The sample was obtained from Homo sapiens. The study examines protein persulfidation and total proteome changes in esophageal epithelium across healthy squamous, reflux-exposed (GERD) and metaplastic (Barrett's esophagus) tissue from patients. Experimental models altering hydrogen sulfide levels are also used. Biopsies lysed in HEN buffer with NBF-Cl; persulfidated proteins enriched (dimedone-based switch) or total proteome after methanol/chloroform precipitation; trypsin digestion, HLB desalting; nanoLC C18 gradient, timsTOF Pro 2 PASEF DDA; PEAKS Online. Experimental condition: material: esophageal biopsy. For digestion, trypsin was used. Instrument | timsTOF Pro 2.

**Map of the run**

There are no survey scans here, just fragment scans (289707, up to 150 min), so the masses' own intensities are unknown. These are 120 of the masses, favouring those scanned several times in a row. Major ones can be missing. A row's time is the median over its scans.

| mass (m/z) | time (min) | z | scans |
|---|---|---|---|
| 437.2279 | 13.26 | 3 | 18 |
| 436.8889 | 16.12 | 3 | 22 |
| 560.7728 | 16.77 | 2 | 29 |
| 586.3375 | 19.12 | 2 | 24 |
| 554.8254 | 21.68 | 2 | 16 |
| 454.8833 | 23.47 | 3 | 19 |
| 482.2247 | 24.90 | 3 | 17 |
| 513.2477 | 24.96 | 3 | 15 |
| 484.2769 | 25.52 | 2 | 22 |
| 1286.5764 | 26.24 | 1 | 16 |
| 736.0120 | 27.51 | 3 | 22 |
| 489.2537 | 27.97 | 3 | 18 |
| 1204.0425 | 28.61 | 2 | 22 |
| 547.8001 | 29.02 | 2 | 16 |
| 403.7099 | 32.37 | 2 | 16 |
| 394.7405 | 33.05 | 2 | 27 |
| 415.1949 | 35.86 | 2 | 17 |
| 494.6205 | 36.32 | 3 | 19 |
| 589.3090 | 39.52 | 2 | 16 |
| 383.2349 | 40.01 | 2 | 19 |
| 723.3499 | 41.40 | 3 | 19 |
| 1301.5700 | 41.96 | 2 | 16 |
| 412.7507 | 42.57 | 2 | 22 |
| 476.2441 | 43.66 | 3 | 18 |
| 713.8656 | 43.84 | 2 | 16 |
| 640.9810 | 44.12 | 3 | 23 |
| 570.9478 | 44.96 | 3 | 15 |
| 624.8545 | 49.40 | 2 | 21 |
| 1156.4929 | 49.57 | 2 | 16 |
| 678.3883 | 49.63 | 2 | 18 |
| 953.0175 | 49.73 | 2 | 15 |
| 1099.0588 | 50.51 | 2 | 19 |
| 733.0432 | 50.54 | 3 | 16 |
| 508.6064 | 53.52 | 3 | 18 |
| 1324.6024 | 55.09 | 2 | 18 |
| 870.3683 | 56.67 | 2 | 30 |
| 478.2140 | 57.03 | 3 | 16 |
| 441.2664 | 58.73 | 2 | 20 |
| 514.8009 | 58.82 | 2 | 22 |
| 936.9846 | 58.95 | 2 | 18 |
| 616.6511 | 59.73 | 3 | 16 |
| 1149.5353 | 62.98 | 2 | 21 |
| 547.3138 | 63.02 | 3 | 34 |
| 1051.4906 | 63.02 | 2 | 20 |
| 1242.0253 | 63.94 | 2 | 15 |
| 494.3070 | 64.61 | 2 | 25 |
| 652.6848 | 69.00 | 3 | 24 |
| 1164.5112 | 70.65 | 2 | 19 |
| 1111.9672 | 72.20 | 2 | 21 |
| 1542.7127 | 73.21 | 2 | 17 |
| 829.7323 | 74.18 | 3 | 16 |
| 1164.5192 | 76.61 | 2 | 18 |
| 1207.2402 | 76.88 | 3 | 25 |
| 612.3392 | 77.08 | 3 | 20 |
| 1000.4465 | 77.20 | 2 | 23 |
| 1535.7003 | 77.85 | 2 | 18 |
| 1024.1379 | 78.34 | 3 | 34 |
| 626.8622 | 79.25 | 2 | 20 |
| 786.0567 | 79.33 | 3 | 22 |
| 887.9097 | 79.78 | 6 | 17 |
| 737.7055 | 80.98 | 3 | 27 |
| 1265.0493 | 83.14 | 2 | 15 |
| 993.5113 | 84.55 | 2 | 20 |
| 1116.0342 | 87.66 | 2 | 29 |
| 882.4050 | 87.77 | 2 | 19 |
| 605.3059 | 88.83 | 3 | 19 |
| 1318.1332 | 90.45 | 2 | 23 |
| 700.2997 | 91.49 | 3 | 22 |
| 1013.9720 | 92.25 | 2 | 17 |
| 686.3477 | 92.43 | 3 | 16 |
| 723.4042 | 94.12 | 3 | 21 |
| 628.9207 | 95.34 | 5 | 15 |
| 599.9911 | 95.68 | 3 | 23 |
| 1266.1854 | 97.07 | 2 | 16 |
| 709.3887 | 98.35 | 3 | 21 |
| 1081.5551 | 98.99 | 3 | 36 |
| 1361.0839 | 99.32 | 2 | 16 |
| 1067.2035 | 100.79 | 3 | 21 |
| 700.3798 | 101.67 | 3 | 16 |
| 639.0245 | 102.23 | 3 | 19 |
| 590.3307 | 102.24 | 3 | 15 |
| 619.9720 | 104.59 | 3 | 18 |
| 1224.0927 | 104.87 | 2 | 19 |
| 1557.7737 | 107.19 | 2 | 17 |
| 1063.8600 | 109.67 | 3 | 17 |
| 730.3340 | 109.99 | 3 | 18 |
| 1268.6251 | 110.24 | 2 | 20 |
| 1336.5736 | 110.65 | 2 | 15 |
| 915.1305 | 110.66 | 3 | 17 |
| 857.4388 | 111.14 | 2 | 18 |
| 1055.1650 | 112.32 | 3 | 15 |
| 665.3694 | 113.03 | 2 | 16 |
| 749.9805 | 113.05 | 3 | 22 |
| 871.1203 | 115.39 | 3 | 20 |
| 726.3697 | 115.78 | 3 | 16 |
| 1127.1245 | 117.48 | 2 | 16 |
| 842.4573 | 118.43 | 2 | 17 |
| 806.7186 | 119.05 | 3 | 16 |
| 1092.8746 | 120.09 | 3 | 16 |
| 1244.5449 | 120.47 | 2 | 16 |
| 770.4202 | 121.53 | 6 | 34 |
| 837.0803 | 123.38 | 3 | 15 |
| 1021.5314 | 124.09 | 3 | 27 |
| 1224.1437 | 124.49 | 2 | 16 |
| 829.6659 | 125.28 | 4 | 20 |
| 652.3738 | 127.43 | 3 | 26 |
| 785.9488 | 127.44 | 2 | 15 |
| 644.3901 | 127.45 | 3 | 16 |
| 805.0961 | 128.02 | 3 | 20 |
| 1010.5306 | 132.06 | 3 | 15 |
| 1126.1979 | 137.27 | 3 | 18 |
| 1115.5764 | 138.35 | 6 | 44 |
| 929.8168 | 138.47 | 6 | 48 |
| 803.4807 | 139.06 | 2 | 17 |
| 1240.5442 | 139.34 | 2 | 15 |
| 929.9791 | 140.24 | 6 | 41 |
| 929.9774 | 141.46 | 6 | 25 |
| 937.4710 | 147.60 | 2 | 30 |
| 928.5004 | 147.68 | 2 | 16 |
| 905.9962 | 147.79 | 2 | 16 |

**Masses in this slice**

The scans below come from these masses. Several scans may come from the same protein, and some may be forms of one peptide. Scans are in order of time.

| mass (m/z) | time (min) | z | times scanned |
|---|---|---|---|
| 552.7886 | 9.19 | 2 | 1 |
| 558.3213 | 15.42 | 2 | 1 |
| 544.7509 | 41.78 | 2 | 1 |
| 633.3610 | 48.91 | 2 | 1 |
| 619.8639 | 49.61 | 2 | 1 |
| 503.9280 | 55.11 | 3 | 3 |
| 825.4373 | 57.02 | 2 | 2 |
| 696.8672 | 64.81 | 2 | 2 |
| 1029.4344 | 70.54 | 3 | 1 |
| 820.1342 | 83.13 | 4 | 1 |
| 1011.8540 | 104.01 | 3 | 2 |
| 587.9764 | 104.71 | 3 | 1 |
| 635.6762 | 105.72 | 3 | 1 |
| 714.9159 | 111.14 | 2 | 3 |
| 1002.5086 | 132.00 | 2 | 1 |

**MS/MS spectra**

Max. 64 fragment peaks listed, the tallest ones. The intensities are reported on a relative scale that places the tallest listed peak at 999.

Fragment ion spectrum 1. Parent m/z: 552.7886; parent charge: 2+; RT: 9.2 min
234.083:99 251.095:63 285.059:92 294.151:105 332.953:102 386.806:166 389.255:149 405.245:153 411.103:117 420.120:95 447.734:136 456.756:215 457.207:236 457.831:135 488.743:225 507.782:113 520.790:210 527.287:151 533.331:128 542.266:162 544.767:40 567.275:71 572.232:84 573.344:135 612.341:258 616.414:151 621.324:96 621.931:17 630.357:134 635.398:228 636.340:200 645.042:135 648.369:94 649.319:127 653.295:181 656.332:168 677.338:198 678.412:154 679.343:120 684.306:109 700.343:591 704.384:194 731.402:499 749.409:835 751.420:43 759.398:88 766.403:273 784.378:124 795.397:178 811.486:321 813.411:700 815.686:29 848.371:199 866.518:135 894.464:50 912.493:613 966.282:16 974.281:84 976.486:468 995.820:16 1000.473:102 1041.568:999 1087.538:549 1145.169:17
Fragment ions:
y_2	294.15
b_3	405.25
y_3	457.21
y_7^2	488.74
p-64^2	520.79
y_4	572.23
b_5-18	630.36
b_5	648.37
y_5	700.34
y_6-18	795.40
y_6	813.41
b_7-64	894.46
y_7	976.49
Plausible peptides:
* KYIKDYM[+15.9949]K | confident, 99%
Source protein: Translationally-controlled tumor protein (TPT1, P13693) (or a close relative)

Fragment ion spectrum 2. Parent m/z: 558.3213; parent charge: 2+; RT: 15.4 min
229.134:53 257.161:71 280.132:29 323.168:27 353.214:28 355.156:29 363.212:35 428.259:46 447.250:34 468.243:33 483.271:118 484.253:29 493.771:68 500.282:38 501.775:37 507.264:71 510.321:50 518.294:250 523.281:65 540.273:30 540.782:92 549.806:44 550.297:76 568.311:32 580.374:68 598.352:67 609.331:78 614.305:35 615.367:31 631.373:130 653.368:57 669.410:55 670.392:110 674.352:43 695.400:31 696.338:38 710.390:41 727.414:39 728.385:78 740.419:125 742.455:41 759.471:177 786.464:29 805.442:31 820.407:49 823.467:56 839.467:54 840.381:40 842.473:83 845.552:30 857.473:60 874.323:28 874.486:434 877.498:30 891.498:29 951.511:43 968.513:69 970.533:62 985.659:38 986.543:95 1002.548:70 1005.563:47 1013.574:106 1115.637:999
Fragment ions:
y_4	447.25
b_4-17	468.24
y_5-18	500.28
y_9^2	501.78
y_5	518.29
p-17^2	549.81
b_5	598.35
y_6	631.37
b_7	740.42
y_7-17	742.46
y_7	759.47
b_8-18	823.47
y_8-17	857.47
y_8	874.49
b_9-18	951.51
y_9	1002.55
p	1115.64
Plausible peptides:
* LQDKLAATQK | confident, 99%
Source protein: Mitoregulin (MTLN, Q8NCU8)

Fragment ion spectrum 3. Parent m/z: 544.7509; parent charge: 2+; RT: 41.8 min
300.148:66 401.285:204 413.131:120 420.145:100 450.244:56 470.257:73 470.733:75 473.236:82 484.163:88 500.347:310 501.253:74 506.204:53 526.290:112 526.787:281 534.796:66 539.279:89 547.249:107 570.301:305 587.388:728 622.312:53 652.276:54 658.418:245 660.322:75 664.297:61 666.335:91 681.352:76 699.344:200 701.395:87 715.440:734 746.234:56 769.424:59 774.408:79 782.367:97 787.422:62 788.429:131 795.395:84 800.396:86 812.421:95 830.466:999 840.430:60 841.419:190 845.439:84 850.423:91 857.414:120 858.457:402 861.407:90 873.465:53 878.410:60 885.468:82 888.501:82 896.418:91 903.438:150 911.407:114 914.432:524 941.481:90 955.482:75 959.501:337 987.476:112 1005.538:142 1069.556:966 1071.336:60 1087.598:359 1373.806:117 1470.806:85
Fragment ions:
y_4	570.30
y_5	699.34
y_6	800.40
y_7	857.41
y_8-18	896.42
y_8	914.43
Plausible peptides:
* SSGGTEFFTR | probable, 90%
Source protein: Protein FAM83G (FAM83G, A6ND36)

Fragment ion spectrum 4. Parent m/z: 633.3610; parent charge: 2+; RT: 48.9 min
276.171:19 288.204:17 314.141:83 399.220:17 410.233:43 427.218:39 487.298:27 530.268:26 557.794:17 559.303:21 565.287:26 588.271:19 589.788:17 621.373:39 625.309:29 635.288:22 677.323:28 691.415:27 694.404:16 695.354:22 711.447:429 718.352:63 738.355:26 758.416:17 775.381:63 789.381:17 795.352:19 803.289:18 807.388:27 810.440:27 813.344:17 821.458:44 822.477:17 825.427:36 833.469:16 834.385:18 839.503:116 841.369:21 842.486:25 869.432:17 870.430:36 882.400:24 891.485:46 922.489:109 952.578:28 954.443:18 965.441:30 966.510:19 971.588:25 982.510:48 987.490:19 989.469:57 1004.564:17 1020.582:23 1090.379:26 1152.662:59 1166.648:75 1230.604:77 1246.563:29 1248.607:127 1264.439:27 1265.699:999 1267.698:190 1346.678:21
Fragment ions:
y_2	276.17
a_4	399.22
b_4	427.22
b_6-17	635.29
y_6	711.45
y_7-17	822.48
y_7	839.50
y_8	952.58
y_10	1152.66
Plausible peptides:
* [+42.0106]-AAEIQPKPLTR | confident, 98%
Source protein: WD repeat and FYVE domain-containing protein 2 (WDFY2, Q96P53)

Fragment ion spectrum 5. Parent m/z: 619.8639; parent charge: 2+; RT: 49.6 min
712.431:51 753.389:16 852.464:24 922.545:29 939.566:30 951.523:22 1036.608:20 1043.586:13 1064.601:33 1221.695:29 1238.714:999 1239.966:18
Fragment ions:
y_6	712.43
b_7	753.39
b_8	852.46
y_8-17	922.55
y_8	939.57
b_9	951.52
a_10	1036.61
b_10	1064.60
p	1238.71
Plausible peptides:
* GLEARPEVVLR | confident, 99%
Source protein: Cadherin-3 (CDH3, P22223)

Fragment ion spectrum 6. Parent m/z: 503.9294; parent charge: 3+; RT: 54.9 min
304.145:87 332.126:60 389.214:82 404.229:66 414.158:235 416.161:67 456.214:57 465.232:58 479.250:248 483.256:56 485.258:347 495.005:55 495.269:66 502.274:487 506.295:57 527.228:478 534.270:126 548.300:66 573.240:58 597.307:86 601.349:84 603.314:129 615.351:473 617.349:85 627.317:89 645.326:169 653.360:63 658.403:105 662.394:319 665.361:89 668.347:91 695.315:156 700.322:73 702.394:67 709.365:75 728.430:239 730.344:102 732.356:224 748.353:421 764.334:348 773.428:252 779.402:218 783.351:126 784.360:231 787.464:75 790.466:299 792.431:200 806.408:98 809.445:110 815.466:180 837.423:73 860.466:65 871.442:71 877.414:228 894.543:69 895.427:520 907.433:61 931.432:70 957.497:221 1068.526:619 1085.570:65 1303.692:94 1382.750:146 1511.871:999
Fragment ions:
y_4	502.27
b_4	527.23
y_5	615.35
b_12^2	668.35
b_6	695.32
y_6	728.43
b_7-18	764.33
y_7	815.47
b_8-18	877.41
b_8	895.43
Plausible peptides:
* HEM[+15.9949]LPASLIQAQR | confident, 99%
Source protein: 6-phosphogluconate dehydrogenase, decarboxylating (PGD, P52209)

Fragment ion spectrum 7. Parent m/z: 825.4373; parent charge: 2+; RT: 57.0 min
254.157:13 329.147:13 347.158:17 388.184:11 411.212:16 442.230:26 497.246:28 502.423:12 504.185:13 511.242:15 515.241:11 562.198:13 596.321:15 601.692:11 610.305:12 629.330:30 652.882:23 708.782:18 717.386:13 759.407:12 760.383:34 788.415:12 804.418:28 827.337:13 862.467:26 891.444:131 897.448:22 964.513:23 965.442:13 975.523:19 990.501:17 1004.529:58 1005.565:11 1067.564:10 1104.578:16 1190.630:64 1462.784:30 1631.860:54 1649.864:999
Fragment ions:
b_4-18	329.15
b_4	347.16
b_5-18	442.23
y_6	717.39
b_8	759.41
y_7	804.42
y_8	891.44
b_11	990.50
y_9	1004.53
y_11	1190.63
p	1649.86
Plausible peptides:
* STGTISVISSGLDREK | probable, 90%
Source protein: Cadherin-3 (CDH3, P22223)

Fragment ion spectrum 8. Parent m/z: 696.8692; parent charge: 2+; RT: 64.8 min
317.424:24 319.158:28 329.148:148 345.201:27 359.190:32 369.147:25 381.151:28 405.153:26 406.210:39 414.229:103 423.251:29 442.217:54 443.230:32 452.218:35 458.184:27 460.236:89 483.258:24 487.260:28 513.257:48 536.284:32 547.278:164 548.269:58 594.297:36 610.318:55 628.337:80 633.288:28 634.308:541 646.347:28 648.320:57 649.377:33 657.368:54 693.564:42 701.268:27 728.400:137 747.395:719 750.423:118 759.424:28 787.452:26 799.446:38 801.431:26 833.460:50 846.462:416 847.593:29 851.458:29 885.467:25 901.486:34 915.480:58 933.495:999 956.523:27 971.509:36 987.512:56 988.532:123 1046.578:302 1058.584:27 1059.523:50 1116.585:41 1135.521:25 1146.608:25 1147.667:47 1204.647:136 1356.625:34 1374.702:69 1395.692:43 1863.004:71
Against scan 7, this peptide measures about 257.14 Da lighter. Recurring here: that scan's b_8. Moved by the same mass: that scan's y_8 to 634.31 (y_6 here), y_9 to 747.40 (y_7 here).
Fragment ions:
b_4-18	329.15
int(GTIS)	359.19
y_4-17	443.23
b_5	460.24
b_6	547.28
b_7-18	628.34
y_6	634.31
b_7	646.35
y_7	747.40
b_8	759.42
b_9	846.46
b_10-18	915.48
b_10	933.50
y_10	1046.58
y_12	1204.65
Plausible peptides:
* STGTISVISSGLDR | confident, 99%
Source protein: Cadherin-3 (CDH3, P22223)

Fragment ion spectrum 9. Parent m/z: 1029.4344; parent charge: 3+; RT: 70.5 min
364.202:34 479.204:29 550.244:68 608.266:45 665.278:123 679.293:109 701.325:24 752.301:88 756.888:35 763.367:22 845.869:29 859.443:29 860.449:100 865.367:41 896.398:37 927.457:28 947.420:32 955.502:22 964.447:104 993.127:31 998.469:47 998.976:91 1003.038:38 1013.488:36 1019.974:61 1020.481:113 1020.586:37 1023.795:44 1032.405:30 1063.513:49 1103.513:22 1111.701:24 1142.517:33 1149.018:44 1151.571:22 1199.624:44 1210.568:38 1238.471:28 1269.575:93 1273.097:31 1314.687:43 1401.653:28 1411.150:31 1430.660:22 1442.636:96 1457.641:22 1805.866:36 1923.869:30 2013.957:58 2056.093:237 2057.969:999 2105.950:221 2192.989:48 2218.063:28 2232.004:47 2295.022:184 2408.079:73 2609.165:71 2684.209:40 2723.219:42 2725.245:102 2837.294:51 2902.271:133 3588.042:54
Fragment ions: no assignments
Plausible peptides: no peptide assigned

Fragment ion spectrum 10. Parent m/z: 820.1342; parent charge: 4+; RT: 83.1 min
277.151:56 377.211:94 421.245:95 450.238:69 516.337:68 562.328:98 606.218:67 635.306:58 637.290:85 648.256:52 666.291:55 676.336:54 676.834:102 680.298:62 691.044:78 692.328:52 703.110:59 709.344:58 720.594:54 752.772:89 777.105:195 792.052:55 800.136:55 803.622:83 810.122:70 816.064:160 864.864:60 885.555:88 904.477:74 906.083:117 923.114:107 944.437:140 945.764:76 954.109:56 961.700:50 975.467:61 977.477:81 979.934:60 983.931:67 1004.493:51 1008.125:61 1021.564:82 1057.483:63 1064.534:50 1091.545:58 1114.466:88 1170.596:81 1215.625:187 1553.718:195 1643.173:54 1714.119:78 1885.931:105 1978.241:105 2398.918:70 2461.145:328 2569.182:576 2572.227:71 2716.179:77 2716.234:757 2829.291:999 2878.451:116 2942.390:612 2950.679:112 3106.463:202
Fragment ions:
y_3	377.21
b_5	562.33
y_25^3	906.08
y_11	1215.63
y_24	2569.18
y_25	2716.23
y_26	2829.29
y_27	2942.39
Plausible peptides:
* ATYLIM[+15.9949]GGDDGDHFTITTHPESNQGILTTR | possible, 60%
Source protein: Cadherin-3 (CDH3, P22223), if the peptide is right

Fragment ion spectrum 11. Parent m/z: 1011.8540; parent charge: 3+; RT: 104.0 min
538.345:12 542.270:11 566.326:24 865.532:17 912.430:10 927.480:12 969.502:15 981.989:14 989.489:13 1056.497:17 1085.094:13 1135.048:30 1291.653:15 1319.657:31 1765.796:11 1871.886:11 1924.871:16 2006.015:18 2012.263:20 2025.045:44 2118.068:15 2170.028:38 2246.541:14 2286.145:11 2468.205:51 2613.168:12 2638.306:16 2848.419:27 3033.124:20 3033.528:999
Fragment ions:
b_7	566.33
y_20^2	1056.50
b_24-18^2	1135.05
y_26^2	1319.66
y_24	2468.21
y_26	2638.31
y_28	2848.42
p	3033.53
Plausible peptides:
* AGGPLGLSIVGGSDHSSHPFGVQEPGVFISK | possible, 60%
Source protein: Protein scribble homolog (SCRIB, Q14160), if the peptide is right

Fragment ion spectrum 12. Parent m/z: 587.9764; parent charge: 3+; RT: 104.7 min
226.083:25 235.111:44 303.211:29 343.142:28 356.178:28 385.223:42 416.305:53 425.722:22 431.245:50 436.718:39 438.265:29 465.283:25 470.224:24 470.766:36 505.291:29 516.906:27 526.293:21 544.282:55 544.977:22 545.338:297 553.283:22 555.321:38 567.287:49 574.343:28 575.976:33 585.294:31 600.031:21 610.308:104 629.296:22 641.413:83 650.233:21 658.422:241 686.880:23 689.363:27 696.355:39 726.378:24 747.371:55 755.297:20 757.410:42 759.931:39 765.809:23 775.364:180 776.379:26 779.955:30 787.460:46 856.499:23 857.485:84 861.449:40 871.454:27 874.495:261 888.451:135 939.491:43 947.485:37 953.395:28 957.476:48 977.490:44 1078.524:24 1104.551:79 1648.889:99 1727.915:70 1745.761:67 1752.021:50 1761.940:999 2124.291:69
Fragment ions:
b_2-18	226.08
y_2	303.21
y_6-18^2	385.22
y_4	545.34
y_5	658.42
a_6	747.37
y_12^2	759.93
b_6	775.36
y_6	787.46
y_7-18	856.50
y_7	874.50
b_7	888.45
b_8-18	957.48
p	1761.94
Plausible peptides:
* ENIRDFLSELELKR | probable, 90%
Source protein: Protein FAM83G (FAM83G, A6ND36)

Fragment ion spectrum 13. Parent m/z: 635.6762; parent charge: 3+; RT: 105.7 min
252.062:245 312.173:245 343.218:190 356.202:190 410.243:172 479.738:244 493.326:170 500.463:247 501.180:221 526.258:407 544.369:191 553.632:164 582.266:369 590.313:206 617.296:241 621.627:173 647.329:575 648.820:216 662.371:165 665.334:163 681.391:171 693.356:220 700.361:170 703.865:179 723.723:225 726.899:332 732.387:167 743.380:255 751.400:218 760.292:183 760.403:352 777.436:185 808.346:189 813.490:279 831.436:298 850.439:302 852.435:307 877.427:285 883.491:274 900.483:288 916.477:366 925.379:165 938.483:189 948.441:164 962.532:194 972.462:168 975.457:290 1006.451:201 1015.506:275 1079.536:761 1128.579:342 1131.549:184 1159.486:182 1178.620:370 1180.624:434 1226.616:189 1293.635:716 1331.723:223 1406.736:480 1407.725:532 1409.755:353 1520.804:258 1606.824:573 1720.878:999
Fragment ions:
b_12^2	647.33
y_13^2	703.87
y_14-18^2	751.40
y_14^2	760.40
b_8	813.49
b_11	1178.62
y_12-98	1180.62
b_12	1293.64
y_15	1606.82
Plausible peptides:
* GIKSLKGEAIT[+79.9663]DGPGILR | possible, 45%
Source protein: Adhesion G-protein coupled receptor V1 (ADGRV1, Q8WXG9), if the peptide is right

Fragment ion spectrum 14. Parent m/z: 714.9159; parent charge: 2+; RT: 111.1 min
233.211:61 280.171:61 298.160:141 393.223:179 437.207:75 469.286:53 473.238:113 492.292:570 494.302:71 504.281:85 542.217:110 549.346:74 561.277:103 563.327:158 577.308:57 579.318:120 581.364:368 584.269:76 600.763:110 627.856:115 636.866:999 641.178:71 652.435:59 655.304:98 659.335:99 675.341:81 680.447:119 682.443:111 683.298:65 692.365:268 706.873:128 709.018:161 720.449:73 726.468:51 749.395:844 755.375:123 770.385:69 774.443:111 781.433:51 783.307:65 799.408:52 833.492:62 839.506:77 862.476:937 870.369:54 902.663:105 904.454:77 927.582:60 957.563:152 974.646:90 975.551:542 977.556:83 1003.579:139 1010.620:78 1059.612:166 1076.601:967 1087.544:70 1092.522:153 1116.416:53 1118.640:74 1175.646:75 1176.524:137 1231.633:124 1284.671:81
Fragment ions:
y_3	393.22
y_4	492.29
b_6-18	549.35
y_5	563.33
int(PVTLIG)	581.36
y_12-18^2	627.86
y_12^2	636.87
y_6-17	675.34
y_6	692.37
y_7	749.40
y_8	862.48
y_9-18	957.56
y_9	975.55
y_10	1076.60
Plausible peptides:
* GVPVTLIGEAVFAR | confident, 99%
Source protein: 6-phosphogluconate dehydrogenase, decarboxylating (PGD, P52209)

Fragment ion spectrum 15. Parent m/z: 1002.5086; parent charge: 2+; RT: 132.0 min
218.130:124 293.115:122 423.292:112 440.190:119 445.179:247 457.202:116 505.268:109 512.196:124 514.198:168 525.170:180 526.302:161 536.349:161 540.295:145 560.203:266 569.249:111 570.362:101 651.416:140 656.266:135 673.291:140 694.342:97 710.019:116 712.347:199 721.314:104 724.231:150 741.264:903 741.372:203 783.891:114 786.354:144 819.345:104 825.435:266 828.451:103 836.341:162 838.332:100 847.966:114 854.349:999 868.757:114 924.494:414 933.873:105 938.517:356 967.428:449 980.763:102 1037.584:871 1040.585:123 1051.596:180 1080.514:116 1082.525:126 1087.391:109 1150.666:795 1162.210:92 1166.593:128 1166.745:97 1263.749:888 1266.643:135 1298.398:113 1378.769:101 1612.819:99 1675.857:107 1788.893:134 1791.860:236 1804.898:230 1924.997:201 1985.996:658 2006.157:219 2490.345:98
Fragment ions:
y_2-18	293.12
b_4	423.29
y_4	512.20
y_7-17	724.23
y_7	741.26
y_8-18	836.34
y_8	854.35
b_9	924.49
y_9	967.43
b_10	1037.58
y_10	1080.51
b_11	1150.67
b_12	1263.75
b_13	1378.77
y_17	1791.86
Plausible peptides:
* LVPLLDTGDIIIDGGNSEY | confident, 99%
Source protein: 6-phosphogluconate dehydrogenase, decarboxylating (PGD, P52209)

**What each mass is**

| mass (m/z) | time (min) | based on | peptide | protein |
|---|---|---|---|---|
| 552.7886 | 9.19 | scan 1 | KYIKDYM[+15.9949]K | TPT1 (or a close relative) |
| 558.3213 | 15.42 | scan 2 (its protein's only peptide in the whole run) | LQDKLAATQK | MTLN (rests on one peptide) |
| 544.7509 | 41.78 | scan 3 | SSGGTEFFTR | FAM83G |
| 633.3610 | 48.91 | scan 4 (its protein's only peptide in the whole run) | [+42.0106]-AAEIQPKPLTR | WDFY2 (rests on one peptide) |
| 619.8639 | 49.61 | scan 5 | GLEARPEVVLR | CDH3 |
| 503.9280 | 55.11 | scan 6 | HEM[+15.9949]LPASLIQAQR | PGD |
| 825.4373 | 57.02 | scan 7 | STGTISVISSGLDREK | CDH3 |
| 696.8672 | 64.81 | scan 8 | STGTISVISSGLDR | CDH3 |
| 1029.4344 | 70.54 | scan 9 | unlabelled | - |
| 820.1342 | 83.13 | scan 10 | ATYLIM[+15.9949]GGDDGDHFTITTHPESNQGILTTR (uncertain) | CDH3, if the peptide is right |
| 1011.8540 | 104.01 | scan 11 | AGGPLGLSIVGGSDHSSHPFGVQEPGVFISK (uncertain) | SCRIB, if the peptide is right |
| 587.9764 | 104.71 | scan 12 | ENIRDFLSELELKR | FAM83G |
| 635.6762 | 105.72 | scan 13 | GIKSLKGEAIT[+79.9663]DGPGILR (only a guess) | ADGRV1, if the peptide is right |
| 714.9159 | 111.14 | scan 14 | GVPVTLIGEAVFAR | PGD |
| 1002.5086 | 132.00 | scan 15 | LVPLLDTGDIIIDGGNSEY | PGD |

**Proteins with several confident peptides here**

- Scans 3 and 12: 2 peptides of Protein FAM83G (FAM83G, A6ND36). These scans cover residues 53-66 and 236-245 of its 823 residues.
- Scans 5, 7 and 8: 3 peptides of Cadherin-3 (CDH3, P22223). These scans cover residues 275-290 and 721-731 of its 829 residues. Scan 10 may belong here too.
- Scans 6, 14 and 15: 3 peptides of 6-phosphogluconate dehydrogenase, decarboxylating (PGD, P52209). These scans cover residues 88-106, 275-288 and 435-447 of its 483 residues.